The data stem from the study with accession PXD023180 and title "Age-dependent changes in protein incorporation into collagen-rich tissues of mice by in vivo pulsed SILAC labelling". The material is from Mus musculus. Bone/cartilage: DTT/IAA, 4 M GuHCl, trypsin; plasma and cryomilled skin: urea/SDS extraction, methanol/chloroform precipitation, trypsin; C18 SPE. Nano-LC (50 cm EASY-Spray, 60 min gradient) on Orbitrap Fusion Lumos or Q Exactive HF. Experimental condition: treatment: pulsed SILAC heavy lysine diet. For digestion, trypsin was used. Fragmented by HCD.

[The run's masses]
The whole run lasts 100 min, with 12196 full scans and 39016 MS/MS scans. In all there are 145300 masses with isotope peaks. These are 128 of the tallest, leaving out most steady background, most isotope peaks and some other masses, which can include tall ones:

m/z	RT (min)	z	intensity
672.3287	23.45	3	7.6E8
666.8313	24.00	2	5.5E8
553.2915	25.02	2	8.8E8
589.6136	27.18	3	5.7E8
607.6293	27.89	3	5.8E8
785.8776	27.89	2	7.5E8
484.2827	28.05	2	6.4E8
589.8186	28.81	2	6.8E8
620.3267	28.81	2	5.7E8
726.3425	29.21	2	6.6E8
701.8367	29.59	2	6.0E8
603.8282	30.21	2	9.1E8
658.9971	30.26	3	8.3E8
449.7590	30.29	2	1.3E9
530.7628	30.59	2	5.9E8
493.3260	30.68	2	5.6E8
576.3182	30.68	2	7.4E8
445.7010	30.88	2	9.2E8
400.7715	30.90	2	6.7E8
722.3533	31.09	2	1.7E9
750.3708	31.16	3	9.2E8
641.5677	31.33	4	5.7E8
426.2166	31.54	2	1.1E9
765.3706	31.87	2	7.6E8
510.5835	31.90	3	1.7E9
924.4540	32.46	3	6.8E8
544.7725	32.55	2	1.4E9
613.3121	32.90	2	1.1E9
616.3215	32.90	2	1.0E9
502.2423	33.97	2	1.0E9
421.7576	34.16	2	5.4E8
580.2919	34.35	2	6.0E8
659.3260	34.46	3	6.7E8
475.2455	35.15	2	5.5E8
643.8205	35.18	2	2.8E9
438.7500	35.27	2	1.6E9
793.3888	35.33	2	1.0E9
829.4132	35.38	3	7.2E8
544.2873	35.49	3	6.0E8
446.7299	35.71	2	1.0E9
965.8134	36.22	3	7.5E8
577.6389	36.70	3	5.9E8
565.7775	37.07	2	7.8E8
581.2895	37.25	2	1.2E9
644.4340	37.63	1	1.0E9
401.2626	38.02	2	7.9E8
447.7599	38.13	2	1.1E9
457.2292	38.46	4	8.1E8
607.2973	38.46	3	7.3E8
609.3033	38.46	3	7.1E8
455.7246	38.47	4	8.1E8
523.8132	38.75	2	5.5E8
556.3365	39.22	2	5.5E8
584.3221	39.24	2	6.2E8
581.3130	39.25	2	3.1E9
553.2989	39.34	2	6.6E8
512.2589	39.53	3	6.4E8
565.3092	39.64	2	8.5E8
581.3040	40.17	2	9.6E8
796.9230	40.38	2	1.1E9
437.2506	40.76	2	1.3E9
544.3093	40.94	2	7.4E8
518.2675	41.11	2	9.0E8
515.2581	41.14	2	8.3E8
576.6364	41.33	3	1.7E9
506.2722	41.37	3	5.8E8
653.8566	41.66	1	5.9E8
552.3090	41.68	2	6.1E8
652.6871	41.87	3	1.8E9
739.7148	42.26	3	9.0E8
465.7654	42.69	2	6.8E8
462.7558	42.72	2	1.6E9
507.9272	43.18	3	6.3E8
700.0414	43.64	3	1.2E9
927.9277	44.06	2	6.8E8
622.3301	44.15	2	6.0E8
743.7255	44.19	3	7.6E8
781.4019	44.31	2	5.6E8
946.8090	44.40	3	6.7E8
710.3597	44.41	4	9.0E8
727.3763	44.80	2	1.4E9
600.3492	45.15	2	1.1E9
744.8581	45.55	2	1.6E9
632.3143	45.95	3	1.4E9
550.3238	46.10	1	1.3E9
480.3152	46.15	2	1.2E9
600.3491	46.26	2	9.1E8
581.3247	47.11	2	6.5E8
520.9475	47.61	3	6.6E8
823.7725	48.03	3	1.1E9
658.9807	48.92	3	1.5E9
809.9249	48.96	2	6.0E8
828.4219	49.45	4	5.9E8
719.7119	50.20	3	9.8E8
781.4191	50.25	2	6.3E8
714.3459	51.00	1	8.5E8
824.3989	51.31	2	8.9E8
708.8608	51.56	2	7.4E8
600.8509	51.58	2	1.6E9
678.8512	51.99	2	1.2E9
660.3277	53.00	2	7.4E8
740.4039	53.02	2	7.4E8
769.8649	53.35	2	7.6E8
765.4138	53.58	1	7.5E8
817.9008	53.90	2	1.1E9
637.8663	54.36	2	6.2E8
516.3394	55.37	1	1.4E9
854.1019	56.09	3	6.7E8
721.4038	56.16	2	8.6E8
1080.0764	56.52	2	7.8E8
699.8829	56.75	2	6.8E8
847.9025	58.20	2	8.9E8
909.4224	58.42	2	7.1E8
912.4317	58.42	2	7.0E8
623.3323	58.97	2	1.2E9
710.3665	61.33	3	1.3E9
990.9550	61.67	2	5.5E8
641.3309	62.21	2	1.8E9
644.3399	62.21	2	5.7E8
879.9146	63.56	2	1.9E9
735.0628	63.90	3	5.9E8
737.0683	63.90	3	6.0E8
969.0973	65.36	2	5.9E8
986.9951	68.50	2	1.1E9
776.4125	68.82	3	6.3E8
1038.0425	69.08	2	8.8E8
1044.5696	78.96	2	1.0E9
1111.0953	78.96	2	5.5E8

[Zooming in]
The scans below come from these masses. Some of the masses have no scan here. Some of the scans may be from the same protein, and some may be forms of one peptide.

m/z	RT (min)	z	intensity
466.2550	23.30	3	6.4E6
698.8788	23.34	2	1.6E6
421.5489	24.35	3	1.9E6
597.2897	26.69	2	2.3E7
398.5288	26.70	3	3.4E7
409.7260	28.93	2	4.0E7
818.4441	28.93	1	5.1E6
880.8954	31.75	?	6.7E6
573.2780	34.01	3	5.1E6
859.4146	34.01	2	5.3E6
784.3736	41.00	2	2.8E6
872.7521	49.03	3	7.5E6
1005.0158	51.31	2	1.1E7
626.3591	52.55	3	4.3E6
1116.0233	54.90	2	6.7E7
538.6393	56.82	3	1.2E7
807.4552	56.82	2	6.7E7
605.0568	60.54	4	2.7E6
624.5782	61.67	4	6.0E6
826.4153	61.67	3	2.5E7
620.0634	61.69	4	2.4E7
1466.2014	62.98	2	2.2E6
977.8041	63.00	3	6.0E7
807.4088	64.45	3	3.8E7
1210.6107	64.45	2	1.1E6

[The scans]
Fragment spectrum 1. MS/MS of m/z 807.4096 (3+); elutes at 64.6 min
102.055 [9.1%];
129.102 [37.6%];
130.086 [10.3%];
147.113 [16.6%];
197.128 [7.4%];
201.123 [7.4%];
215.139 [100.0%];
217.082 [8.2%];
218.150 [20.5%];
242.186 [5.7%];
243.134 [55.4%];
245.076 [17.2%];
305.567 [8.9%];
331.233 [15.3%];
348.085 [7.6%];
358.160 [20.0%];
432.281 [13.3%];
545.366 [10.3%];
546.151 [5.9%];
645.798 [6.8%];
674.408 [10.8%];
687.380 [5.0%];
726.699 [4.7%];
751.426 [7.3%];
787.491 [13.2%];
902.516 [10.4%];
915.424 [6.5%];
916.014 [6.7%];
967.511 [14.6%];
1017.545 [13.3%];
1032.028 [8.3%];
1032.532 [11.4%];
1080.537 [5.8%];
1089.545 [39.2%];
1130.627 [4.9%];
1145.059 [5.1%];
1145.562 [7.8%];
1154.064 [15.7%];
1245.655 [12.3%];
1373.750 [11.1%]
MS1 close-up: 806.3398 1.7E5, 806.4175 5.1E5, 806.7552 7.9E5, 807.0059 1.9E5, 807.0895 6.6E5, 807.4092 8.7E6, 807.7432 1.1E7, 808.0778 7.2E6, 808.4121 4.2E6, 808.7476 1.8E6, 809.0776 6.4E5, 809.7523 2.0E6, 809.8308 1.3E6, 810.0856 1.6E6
Peaks accounted for:
147.11,y1 +K
218.15,y2 +A
331.23,y3 +L
432.28,y4 +T
545.37,y5 +L
674.41,y6 +E
787.49,y7 +L
902.52,y8 +D
1017.55,y9 +D
1130.63,y10 +I
1245.66,y11 +D
1373.75,y12 +K
687.38,y12++
751.43,y13++ +K
967.51,y17++
1032.03,y18++ +E
1089.55,y19++ +D
726.70,y19+++
1154.06,y20++ +E
243.13,b2 +LE
358.16,b3 +D
645.80,b11++
129.10,y1-H2O
130.09,y1-NH3
201.12,y2-NH3
1080.54,y19-H2O++
1145.06,y20-H2O++
1145.56,y20-NH3++
215.14,a2
217.08,int(SE)
242.19,int(LK)
245.08,int(ED)
348.09,int(DEC)
102.06,imm. E
1032.53,y18++ 13C
Best hit: LEDECSELKKDIDDLELTLAK - very high

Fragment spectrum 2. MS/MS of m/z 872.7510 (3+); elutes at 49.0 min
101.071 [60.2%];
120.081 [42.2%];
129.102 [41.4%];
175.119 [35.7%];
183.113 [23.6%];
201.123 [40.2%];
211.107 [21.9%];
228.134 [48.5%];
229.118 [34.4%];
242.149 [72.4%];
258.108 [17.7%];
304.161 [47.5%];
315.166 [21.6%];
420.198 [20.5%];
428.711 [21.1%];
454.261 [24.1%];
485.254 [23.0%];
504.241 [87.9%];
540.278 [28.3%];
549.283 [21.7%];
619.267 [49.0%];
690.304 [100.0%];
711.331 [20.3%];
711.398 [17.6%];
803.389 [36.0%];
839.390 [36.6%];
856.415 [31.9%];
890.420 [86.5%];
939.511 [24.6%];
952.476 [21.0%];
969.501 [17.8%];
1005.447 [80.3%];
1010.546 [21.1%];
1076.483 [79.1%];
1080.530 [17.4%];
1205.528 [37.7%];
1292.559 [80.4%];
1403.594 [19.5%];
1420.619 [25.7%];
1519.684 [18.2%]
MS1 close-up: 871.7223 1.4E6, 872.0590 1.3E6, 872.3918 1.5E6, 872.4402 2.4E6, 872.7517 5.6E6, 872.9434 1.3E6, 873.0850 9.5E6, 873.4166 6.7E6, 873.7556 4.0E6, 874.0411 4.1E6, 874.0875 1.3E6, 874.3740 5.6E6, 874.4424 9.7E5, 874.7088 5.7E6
Peaks accounted for:
175.12,y1 +R
304.16,y2 +E
504.24,y4 +AE
619.27,y5 +D
690.30,y6 +A
803.39,y7 +L
890.42,y8 +S
1005.45,y9 +D
1076.48,y10 +A
1205.53,y11 +E
1292.56,y12 +S
1420.62,y13 +Q
1519.68,y14 +V
258.11,b2 +QE
856.42,b7
428.71,b7++
969.50,b8 +L
485.25,b8++
549.28,b9++ +Q
1403.59,y13-NH3
711.33,b6-NH3
839.39,b7-NH3
420.20,b7-NH3++
952.48,b8-NH3
1080.53,b9-NH3
540.28,b9-H2O++
101.07,a1
183.11,int(SL-H2O)
201.12,int(SL)
228.13,int(QV)
229.12,int(DL)
242.15,int(LQ)
315.17,int(VQS)
Best hit: QEKNDLQLQVQSEADSLADAEER - very high

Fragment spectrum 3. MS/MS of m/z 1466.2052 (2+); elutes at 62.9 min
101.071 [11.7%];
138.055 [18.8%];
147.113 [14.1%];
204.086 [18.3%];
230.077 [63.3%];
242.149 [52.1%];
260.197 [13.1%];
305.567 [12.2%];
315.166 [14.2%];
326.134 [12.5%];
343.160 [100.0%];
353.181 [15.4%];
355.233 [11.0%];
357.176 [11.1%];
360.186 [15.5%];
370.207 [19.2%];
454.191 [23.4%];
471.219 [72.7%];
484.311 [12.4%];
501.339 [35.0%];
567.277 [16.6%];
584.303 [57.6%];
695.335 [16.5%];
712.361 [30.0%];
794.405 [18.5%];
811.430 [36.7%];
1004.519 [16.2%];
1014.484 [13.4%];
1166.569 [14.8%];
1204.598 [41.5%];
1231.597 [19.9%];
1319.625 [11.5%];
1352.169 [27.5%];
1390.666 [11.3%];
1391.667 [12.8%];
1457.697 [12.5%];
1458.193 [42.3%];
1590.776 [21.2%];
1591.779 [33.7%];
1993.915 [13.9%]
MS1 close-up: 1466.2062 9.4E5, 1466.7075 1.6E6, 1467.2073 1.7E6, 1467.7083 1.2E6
Peaks accounted for:
147.11,y1 +K
260.20,y2 +I
501.34,y4 +QL
1004.52,y8
1204.60,y10 +AE
1319.63,y11 +D
1390.67,y12 +A
1590.78,y14 +SL
230.08,b2 +ND
343.16,b3 +L
471.22,b4 +Q
584.30,b5 +L
712.36,b6 +Q
811.43,b7 +V
484.31,y4-NH3
326.13,b3-NH3
454.19,b4-NH3
567.28,b5-NH3
695.34,b6-NH3
794.41,b7-NH3
315.17,a3
1457.70,prec-NH3++
242.15,int(LQ)
355.23,int(LQL)
357.18,int(DLQ)
370.21,int(QLQ)
101.07,imm. Q
1391.67,y12 13C
1591.78,y14 13C
Best hit: NDLQLQVQSEADSLADAEERCDQLIK - very high

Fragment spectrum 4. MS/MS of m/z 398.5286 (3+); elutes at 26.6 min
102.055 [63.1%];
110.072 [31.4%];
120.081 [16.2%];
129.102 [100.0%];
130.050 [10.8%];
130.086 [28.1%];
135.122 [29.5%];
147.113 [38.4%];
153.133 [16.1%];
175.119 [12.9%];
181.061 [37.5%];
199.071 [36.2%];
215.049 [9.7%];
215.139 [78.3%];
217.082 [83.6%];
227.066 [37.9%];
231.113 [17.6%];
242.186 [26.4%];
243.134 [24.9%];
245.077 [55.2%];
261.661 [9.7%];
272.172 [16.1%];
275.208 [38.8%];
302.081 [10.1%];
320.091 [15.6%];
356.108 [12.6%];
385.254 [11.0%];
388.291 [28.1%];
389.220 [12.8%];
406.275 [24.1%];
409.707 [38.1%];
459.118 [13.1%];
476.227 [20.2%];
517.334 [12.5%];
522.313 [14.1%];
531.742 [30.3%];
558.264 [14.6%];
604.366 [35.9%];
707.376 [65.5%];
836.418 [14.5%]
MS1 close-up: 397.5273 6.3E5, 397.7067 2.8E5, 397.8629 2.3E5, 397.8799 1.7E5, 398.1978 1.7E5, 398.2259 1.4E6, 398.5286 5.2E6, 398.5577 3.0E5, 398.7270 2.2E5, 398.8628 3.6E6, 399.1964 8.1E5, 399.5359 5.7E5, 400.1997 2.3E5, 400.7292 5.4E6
Against scan 1, the neutral mass is about 1226.64 Da lighter. Recurring here: that scan's b2 and y1. Moved by the same mass, divided by the ion's charge: scan 1's y19++ to 476.23 (y8++ here).
Peaks accounted for:
147.11,y1 +K
275.21,y2 +K
388.29,y3 +L
517.33,y4 +E
604.37,y5 +S
707.38,y6 +C
836.42,y7 +E
476.23,y8++ +D
243.13,b2 +LE
129.10,y1-H2O
130.09,y1-NH3
409.71,y7-H2O++
531.74,y9-H2O++
215.14,a2
302.08,int(ECS-H2O)
320.09,int(ECS)
102.06,imm. E
Best hit: LEDECSELKK - very high

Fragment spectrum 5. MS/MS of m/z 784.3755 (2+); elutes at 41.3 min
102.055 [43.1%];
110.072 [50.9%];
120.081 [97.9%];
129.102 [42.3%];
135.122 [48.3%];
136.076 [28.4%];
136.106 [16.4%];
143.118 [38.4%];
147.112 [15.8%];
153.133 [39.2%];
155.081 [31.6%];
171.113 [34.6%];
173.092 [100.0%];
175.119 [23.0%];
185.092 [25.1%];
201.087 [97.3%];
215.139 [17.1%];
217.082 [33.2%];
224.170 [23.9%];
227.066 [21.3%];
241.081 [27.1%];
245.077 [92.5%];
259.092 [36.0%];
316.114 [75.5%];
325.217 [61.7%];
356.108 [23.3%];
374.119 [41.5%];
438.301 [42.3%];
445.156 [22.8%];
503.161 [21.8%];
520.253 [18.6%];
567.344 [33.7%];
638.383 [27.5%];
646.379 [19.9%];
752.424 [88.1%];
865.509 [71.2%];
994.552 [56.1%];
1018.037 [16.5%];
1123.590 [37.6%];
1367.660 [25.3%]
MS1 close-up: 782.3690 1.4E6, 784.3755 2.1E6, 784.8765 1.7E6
Peaks accounted for:
153.13,y1 +K(+6)
224.17,y2 +A
325.22,y3 +T
438.30,y4 +L
567.34,y5 +E
638.38,y6 +A
752.42,y7 +N
865.51,y8 +I
994.55,y9 +E
1123.59,y10 +E
1367.66,y12 +DE
201.09,b2 +AE
316.11,b3 +D
445.16,b4 +E
135.12,y1-H2O
136.11,y1-NH3
173.09,a2
215.14,int(LT)
217.08,int(ED-CO)
227.07,int(ED-H2O)
241.08,int(EE-H2O)
245.08,int(ED)
259.09,int(EE)
356.11,int(EDE-H2O)
374.12,int(EDE)
503.16,int(EDEE)
102.06,imm. E
Best hit: AEDEEEINAELTAK(+6) - very high

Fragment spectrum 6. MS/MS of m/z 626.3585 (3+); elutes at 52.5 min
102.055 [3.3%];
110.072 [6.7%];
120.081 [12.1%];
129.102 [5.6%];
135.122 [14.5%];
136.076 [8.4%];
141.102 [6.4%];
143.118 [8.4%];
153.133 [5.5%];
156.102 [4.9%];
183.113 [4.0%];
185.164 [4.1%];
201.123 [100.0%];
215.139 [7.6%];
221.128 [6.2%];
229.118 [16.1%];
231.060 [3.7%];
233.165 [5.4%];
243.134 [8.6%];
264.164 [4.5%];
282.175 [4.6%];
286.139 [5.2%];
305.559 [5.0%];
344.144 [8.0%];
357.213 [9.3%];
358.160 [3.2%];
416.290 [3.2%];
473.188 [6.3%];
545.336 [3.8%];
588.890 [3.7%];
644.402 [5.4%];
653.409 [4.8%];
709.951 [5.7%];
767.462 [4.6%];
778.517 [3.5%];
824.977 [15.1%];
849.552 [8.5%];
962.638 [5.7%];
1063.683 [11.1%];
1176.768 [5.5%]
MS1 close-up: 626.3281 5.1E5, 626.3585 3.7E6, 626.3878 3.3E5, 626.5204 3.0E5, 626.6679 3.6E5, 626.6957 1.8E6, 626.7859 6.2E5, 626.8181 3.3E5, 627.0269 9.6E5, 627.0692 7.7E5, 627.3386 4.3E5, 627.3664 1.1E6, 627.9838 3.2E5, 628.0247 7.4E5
Peaks accounted for:
153.13,y1 +K(+6)
282.18,y2 +E
416.29,y3 +K(+6)
545.34,y4 +E
644.40,y5 +V
778.52,y6 +K(+6)
849.55,y7 +A
962.64,y8 +L
1063.68,y9 +T
1176.77,y10 +L
588.89,y10++
653.41,y11++ +E
709.95,y12++ +L
767.46,y13++ +D
824.98,y14++ +D
229.12,b2 +DI
344.14,b3 +D
135.12,y1-H2O
264.16,y2-H2O
201.12,a2
215.14,int(LT)
231.06,int(DD)
243.13,int(LE)
358.16,int(DLE)
473.19,int(DDLE)
102.06,imm. E
Best hit: DIDDLELTLAK(+6)VEK(+6)EK(+6) - very high

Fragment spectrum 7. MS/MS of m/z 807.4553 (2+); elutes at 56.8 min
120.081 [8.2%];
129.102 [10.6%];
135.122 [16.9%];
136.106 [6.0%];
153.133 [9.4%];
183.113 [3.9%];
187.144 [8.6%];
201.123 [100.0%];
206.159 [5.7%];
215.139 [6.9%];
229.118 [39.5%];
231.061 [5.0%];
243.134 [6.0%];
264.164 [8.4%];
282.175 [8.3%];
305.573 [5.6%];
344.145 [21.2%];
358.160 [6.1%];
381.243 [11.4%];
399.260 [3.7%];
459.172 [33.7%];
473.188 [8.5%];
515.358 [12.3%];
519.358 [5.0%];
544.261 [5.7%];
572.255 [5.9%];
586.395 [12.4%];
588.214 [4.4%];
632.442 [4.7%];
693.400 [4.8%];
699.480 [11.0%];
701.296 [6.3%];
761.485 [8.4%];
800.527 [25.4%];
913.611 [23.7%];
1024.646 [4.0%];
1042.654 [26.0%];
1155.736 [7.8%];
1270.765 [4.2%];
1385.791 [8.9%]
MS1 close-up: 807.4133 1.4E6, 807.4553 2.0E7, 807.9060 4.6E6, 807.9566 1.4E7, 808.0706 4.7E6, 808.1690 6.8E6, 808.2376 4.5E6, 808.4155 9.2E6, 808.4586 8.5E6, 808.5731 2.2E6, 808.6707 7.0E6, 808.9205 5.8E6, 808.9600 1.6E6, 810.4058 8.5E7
Against scan 6, this peptide measures about 263.16 Da lighter. Recurring here: scan 6's b2, b3, y1 and y2. Shifted by that mass: scan 6's y5 to 381.24 (y3 here), y6 to 515.36 (y4 here), y7 to 586.40 (y5 here), y8 to 699.48 (y6 here), y9 to 800.53 (y7 here).
Peaks accounted for:
153.13,y1 +K(+6)
282.18,y2 +E
381.24,y3 +V
515.36,y4 +K(+6)
586.40,y5 +A
699.48,y6 +L
800.53,y7 +T
913.61,y8 +L
1042.65,y9 +E
1155.74,y10 +L
1270.77,y11 +D
1385.79,y12 +D
693.40,y12++
229.12,b2 +DI
344.15,b3 +D
459.17,b4 +D
572.26,b5 +L
701.30,b6 +E
135.12,y1-H2O
136.11,y1-NH3
264.16,y2-H2O
1024.65,y9-H2O
201.12,a2
544.26,a5
187.14,int(LT-CO)
206.16,int(AK(+6))
215.14,int(LT)
231.06,int(DD)
243.13,int(LE)
358.16,int(DLE)
399.26,int(LTLA)
473.19,int(DDLE)
Best hit: DIDDLELTLAK(+6)VEK(+6) - very high

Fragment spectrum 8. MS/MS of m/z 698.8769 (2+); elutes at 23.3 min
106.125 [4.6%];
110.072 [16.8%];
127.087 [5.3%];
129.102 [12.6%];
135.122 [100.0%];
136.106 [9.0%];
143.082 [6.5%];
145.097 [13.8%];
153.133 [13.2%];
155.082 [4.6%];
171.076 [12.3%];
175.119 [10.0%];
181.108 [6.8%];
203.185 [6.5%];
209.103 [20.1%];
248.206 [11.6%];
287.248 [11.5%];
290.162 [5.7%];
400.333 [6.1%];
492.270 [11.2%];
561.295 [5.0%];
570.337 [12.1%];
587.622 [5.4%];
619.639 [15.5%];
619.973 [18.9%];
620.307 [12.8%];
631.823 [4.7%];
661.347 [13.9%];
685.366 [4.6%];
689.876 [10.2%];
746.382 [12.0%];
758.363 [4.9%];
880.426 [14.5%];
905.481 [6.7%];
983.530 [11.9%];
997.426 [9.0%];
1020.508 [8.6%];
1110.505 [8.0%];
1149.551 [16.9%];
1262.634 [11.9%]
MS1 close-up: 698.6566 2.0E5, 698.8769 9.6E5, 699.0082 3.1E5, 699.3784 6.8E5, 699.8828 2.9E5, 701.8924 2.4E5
Peaks accounted for:
153.13,y1 +K(+6)
287.25,y2 +K(+6)
400.33,y3 +L
905.48,y7
1020.51,y8 +D
1149.55,y9 +E
1262.63,y10 +L
631.82,y10++
248.21,b2 +K(+6)L
997.43,b8
1110.51,b9 +L
135.12,y1-H2O
136.11,y1-NH3
689.88,prec-H2O++
Best hit: K(+6)LEDEC(cam)SELK(+6)K(+6) - very high

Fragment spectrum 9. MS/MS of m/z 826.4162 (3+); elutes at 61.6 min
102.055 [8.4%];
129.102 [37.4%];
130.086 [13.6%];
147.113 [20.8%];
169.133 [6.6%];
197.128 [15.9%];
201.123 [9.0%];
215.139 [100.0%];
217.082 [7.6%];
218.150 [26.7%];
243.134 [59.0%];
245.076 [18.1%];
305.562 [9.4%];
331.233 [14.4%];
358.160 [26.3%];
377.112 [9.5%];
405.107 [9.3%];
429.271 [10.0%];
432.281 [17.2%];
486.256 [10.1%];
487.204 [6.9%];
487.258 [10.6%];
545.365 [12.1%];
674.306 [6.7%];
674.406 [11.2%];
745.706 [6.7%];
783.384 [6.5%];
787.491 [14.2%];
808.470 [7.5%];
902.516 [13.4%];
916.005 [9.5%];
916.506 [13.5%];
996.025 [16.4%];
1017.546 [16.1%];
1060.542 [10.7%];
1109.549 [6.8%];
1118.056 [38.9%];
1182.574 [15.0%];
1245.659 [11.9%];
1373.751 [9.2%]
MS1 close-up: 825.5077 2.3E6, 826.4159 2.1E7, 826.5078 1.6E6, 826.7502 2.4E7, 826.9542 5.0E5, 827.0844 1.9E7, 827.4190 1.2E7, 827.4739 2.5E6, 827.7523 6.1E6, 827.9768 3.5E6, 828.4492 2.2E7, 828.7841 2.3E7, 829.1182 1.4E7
Against scan 1, this peptide measures about 57.02 Da heavier. The peaks in common include that scan's y4, y5, y6, y7, y8, y9, y11 and y12. Moved by the same mass, divided by the ion's charge: that scan's b11++ to 674.31, y17++ to 996.03, y18++ to 1060.54, y19++ to 1118.06, y19+++ to 745.71.
Peaks accounted for:
147.11,y1 +K
218.15,y2 +A
331.23,y3 +L
432.28,y4 +T
545.37,y5 +L
674.41,y6 +E
787.49,y7 +L
902.52,y8 +D
1017.55,y9 +D
1245.66,y11 +DI
1373.75,y12 +K
916.01,y16++
996.03,y17++ +C(cam)
1060.54,y18++ +E
1118.06,y19++ +D
745.71,y19+++
1182.57,y20++ +E
243.13,b2 +LE
358.16,b3 +D
487.20,b4 +E
674.31,b11++
129.10,y1-H2O
130.09,y1-NH3
201.12,y2-NH3
1109.55,y19-NH3++
215.14,a2
217.08,int(SE)
245.08,int(ED)
377.11,int(EC(cam)S)
405.11,int(DEC(cam))
102.06,imm. E
916.51,y16++ 13C
Best hit: LEDEC(cam)SELKKDIDDLELTLAK - very high

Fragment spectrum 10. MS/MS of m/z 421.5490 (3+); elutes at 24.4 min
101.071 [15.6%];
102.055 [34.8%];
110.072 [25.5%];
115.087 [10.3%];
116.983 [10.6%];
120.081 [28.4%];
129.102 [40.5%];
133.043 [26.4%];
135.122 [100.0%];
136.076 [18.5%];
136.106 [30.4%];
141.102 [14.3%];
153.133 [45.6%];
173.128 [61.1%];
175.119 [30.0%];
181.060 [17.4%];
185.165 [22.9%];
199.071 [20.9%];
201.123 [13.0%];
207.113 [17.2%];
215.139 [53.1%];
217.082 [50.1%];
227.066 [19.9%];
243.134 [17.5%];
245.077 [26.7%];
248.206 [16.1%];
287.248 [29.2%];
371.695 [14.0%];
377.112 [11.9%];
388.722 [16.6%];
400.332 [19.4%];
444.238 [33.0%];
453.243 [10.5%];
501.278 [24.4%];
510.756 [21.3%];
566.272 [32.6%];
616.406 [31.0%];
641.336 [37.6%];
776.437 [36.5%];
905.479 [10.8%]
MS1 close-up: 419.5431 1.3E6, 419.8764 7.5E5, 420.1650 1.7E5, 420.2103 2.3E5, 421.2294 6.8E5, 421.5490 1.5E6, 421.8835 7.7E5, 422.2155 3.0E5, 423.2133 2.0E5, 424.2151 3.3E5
Compared with scan 4, this peptide measures about 69.06 Da heavier. The peaks in common include scan 4's b2. Shifted by that mass, divided by the ion's charge: scan 4's y6 to 776.44, y7 to 905.48, y8++ to 510.76.
Peaks accounted for:
153.13,y1 +K(+6)
287.25,y2 +K(+6)
400.33,y3 +L
616.41,y5 +SE
776.44,y6 +C(cam)
388.72,y6++
905.48,y7 +E
453.24,y7++
510.76,y8++ +D
243.13,b2 +LE
135.12,y1-H2O
136.11,y1-NH3
444.24,y7-H2O++
566.27,y9-H2O++
215.14,a2
377.11,int(EC(cam)S)
102.06,imm. E
133.04,imm. C(cam)
Best hit: LEDEC(cam)SELK(+6)K(+6) - very high

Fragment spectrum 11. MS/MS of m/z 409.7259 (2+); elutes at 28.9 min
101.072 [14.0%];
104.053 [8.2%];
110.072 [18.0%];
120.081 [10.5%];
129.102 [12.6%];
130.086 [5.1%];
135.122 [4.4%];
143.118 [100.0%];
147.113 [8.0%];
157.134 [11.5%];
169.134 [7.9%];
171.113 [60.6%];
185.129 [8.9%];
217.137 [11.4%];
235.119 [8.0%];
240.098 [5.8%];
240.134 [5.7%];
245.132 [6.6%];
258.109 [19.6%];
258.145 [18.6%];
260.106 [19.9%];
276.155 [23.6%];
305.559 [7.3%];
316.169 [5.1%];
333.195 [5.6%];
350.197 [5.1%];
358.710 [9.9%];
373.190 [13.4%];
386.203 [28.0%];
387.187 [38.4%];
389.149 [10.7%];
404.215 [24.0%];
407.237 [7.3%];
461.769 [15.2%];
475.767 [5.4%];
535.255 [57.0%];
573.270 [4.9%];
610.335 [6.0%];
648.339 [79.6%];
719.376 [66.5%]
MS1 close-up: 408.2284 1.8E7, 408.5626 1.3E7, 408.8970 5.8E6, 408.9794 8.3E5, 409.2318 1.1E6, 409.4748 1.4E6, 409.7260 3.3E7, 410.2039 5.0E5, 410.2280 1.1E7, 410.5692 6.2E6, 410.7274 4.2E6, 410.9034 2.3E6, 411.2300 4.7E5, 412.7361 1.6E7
Peaks accounted for:
147.11,y1 +K
276.16,y2 +E
404.22,y3 +Q
535.26,y4 +M
648.34,y5 +L
719.38,y6 +A
171.11,b2 +VA
129.10,y1-H2O
130.09,y1-NH3
258.15,y2-H2O
386.20,y3-H2O
387.19,y3-NH3
143.12,a2
157.13,int(AL-CO)
185.13,int(AL)
217.14,int(LM-CO)
240.10,int(QE-H2O)
245.13,int(LM)
258.11,int(QE)
260.11,int(MQ)
316.17,int(ALM)
373.19,int(LMQ)
389.15,int(MQE)
101.07,imm. Q
104.05,imm. M
Best hit: VALMQEK - very high

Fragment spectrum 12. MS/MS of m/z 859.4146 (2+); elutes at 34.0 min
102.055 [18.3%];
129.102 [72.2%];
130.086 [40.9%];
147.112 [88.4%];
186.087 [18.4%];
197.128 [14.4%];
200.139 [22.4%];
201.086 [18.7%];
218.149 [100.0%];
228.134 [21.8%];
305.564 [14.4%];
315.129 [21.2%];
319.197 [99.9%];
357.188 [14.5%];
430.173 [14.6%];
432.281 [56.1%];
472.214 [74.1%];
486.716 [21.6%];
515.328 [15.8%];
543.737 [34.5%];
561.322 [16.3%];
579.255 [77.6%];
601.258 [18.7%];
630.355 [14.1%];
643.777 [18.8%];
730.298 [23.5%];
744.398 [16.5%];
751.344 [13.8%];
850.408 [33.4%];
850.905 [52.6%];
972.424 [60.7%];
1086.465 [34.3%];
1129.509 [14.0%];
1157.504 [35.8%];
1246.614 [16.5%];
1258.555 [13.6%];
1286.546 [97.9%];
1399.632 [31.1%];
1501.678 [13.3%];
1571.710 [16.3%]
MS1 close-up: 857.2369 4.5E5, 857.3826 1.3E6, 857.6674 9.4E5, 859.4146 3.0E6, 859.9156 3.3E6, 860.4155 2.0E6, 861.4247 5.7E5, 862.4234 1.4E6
Peaks accounted for:
147.11,y1 +K
218.15,y2 +A
319.20,y3 +T
432.28,y4 +L
561.32,y5 +E
1246.61,y11
357.19,b3 +RAE
472.21,b4 +D
601.26,b5 +E
730.30,b6 +E
430.17,b7++ +E
972.42,b8 +I
486.72,b8++
1086.47,b9 +N
543.74,b9++
1157.50,b10 +A
579.26,b10++
1286.55,b11 +E
643.78,b11++
1399.63,b12 +L
1571.71,b14 +TA
129.10,y1-H2O
130.09,y1-NH3
200.14,y2-H2O
1129.51,a10
1258.56,a11
850.41,prec-H2O++
850.91,prec-NH3++
186.09,int(NA)
201.09,int(AE)
228.13,int(IN)
315.13,int(NAE)
102.06,imm. E
Best hit: RAEDEEEINAELTAK - very high

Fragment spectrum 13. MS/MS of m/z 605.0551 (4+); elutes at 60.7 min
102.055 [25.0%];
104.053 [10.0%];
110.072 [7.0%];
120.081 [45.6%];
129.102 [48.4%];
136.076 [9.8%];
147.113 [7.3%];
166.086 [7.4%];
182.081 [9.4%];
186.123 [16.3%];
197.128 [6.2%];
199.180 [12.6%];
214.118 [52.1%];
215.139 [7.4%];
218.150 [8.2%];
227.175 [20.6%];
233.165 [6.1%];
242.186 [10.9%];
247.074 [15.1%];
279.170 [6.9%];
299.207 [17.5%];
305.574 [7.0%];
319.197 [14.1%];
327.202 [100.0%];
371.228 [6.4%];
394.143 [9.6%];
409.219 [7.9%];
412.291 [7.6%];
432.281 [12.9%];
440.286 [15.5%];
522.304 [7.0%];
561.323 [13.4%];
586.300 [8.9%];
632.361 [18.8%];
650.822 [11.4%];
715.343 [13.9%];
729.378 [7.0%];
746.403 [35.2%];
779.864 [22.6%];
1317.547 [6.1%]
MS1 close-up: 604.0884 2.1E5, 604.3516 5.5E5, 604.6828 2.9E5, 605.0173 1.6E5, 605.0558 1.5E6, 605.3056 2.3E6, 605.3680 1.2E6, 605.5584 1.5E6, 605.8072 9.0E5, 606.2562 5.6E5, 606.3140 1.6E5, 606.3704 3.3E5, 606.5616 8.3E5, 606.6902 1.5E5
Compared with scan 12, the neutral mass is about 699.38 Da heavier. The peaks in common include that scan's y1, y2, y3, y4 and y5. Shifted by that mass, divided by the ion's charge: that scan's b7++ to 779.86 (b13++ here).
Peaks accounted for:
147.11,y1 +K
218.15,y2 +A
319.20,y3 +T
432.28,y4 +L
561.32,y5 +E
632.36,y6 +A
746.40,y7 +N
242.19,b2 +IK
371.23,b3 +E
586.30,b10++
650.82,b11++ +E
715.34,b12++ +E
779.86,b13++ +E
129.10,y1-H2O
729.38,y7-NH3
102.06,imm. E
Best hit: IKEVTERAEDEEEINAELTAK - very high

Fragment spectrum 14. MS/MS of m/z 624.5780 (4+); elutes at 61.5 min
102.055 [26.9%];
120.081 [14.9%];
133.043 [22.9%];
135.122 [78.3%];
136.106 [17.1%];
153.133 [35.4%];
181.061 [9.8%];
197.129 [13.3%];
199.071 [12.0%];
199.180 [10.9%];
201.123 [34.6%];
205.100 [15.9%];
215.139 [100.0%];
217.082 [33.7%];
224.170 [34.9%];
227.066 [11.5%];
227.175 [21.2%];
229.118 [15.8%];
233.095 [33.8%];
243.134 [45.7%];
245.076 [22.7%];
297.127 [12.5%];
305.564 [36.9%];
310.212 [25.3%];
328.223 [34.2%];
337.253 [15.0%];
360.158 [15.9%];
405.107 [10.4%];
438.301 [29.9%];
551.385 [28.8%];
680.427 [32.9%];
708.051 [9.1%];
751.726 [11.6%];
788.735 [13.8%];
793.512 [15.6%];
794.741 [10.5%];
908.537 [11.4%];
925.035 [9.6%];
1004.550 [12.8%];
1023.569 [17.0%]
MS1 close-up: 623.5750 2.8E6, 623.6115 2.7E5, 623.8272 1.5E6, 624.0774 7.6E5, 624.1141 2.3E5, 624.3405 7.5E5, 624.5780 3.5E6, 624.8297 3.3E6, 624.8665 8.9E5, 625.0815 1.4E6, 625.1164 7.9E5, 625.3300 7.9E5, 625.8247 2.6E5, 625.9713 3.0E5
Compared with scan 9, the neutral mass is about 18.06 Da heavier. The peaks in common include scan 9's b2. Moved by the same mass, divided by the ion's charge: that scan's y16++ to 925.04, y19+++ to 751.73.
Peaks accounted for:
153.13,y1 +K(+6)
224.17,y2 +A
337.25,y3 +L
438.30,y4 +T
551.39,y5 +L
680.43,y6 +E
793.51,y7 +L
908.54,y8 +D
1023.57,y9 +D
925.04,y16++
751.73,y19+++ +DEC(cam)
794.74,y20+++ +E
243.13,b2 +LE
135.12,y1-H2O
136.11,y1-NH3
215.14,a2
199.07,int(SE-H2O)
201.12,int(DI-CO)
217.08,int(SE)
227.07,int(ED-H2O)
229.12,int(DI)
245.08,int(ED)
310.21,int(LTL-H2O)
328.22,int(LTL)
405.11,int(DEC(cam))
102.06,imm. E
133.04,imm. C(cam)
Best hit: LEDEC(cam)SELK(+6)K(+6)DIDDLELTLAK(+6) - very high

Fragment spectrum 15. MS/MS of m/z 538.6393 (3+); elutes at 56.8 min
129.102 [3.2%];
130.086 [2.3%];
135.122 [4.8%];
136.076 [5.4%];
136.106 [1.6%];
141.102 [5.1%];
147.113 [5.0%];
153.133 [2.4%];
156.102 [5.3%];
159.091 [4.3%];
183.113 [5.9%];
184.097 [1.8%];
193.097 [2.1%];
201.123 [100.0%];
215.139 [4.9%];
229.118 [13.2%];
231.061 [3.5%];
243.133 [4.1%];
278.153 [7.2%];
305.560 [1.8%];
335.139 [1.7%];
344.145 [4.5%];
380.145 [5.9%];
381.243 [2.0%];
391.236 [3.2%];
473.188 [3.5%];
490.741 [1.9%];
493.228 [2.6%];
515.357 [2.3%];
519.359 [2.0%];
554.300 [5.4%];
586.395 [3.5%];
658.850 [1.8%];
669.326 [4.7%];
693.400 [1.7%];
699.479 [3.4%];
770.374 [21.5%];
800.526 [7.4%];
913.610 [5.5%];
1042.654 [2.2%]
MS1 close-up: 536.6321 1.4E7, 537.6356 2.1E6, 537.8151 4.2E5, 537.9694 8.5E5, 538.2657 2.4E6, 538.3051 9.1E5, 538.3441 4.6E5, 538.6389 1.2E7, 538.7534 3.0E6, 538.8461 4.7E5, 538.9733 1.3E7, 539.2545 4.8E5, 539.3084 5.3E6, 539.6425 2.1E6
Same neutral mass as scan 7, in a different charge state and at about the same time. Recurring here: that scan's y3, y4, y5, y6, y7, y8, y9 and y12++.
Peaks accounted for:
153.13,y1 +K(+6)
381.24,y3 +VE
515.36,y4 +K(+6)
586.40,y5 +A
699.48,y6 +L
800.53,y7 +T
913.61,y8 +L
1042.65,y9 +E
693.40,y12++ +DDL
229.12,b2 +DI
344.15,b3 +D
135.12,y1-H2O
136.11,y1-NH3
201.12,a2
215.14,int(LT)
231.06,int(DD)
243.13,int(LE)
473.19,int(DDLE)
Best hit: DIDDLELTLAK(+6)VEK(+6) - very high

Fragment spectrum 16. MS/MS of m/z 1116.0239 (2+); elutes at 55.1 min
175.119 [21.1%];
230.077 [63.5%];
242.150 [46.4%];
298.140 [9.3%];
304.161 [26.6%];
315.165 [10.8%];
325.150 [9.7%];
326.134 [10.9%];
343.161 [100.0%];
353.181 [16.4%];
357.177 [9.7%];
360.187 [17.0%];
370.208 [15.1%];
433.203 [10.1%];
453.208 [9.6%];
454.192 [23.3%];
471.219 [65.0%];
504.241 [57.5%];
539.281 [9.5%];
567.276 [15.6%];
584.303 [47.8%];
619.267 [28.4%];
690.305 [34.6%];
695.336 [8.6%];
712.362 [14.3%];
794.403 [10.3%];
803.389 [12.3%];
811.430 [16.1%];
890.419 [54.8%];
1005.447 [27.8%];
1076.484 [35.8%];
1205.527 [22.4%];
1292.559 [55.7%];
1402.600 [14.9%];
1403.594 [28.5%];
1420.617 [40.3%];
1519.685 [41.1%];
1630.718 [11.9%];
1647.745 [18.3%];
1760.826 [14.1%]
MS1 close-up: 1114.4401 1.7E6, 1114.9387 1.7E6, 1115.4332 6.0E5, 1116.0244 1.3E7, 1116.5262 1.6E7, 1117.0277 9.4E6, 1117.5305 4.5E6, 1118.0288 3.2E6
Compared with scan 2, this peptide measures about 385.20 Da lighter. Shared peaks include that scan's y7, y8, y9, y10, y11, y12, y13 and y14. Shifted by that mass: that scan's b7 to 471.22 (b4 here), b8 to 584.30 (b5 here).
Peaks accounted for:
175.12,y1 +R
304.16,y2 +E
433.20,y3 +E
504.24,y4 +A
619.27,y5 +D
690.31,y6 +A
803.39,y7 +L
890.42,y8 +S
1005.45,y9 +D
1076.48,y10 +A
1205.53,y11 +E
1292.56,y12 +S
1420.62,y13 +Q
1519.69,y14 +V
1647.75,y15 +Q
1760.83,y16 +L
230.08,b2 +ND
343.16,b3 +L
471.22,b4 +Q
584.30,b5 +L
712.36,b6 +Q
811.43,b7 +V
1402.60,y13-H2O
1403.59,y13-NH3
1630.72,y15-NH3
325.15,b3-H2O
326.13,b3-NH3
453.21,b4-H2O
454.19,b4-NH3
567.28,b5-NH3
695.34,b6-NH3
794.40,b7-NH3
315.17,a3
242.15,int(LQ)
357.18,int(DLQ)
370.21,int(QLQ)
Best hit: NDLQLQVQSEADSLADAEER - very high

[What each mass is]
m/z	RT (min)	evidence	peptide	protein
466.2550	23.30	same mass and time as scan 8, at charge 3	K(+6)LEDEC(cam)SELK(+6)K(+6)	Myh1 (or a close relative)
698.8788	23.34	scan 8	K(+6)LEDEC(cam)SELK(+6)K(+6)	Myh1 (or a close relative)
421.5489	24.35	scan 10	LEDEC(cam)SELK(+6)K(+6)	Myh1 (or a close relative)
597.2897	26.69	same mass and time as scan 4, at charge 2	LEDECSELKK	Myh1 (or a close relative)
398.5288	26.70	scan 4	LEDECSELKK	Myh1 (or a close relative)
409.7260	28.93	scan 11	VALMQEK	Myh1 (or a close relative)
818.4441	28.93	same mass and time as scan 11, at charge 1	VALMQEK	Myh1 (or a close relative)
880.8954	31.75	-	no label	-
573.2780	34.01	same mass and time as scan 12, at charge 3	RAEDEEEINAELTAK	Myh1 (or a close relative)
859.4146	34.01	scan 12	RAEDEEEINAELTAK	Myh1 (or a close relative)
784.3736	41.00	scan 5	AEDEEEINAELTAK(+6)	Myh1 (or a close relative)
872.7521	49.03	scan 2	QEKNDLQLQVQSEADSLADAEER	Myh1
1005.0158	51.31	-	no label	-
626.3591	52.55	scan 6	DIDDLELTLAK(+6)VEK(+6)EK(+6)	Myh1 (or a close relative)
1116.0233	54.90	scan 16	NDLQLQVQSEADSLADAEER	Myh1 (or a close relative)
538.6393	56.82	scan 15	DIDDLELTLAK(+6)VEK(+6)	Myh1 (or a close relative)
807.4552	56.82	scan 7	DIDDLELTLAK(+6)VEK(+6)	Myh1 (or a close relative)
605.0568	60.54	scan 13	IKEVTERAEDEEEINAELTAK	Myh1 (or a close relative)
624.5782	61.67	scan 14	LEDEC(cam)SELK(+6)K(+6)DIDDLELTLAK(+6)	Myh1 (or a close relative)
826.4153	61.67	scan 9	LEDEC(cam)SELKKDIDDLELTLAK	Myh1 (or a close relative)
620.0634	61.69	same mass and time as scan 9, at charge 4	LEDEC(cam)SELKKDIDDLELTLAK	Myh1 (or a close relative)
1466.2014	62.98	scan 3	NDLQLQVQSEADSLADAEERCDQLIK	Myh1
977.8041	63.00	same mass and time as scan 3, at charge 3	NDLQLQVQSEADSLADAEERCDQLIK	Myh1
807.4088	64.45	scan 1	LEDECSELKKDIDDLELTLAK	Myh1 (or a close relative)
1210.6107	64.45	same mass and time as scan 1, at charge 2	LEDECSELKKDIDDLELTLAK	Myh1 (or a close relative)

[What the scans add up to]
- Scans 1, 2, 3, 4, 5, 6, 7, 8, 9, 10, 11, 12, 13, 14, 15 and 16: 12 peptides of Myosin-1 (Myh1, Q5SX40). These scans cover residues 885-917, 926-946 and 949-975 of its 1942 residues. 10 of the peptides could also come from a close relative.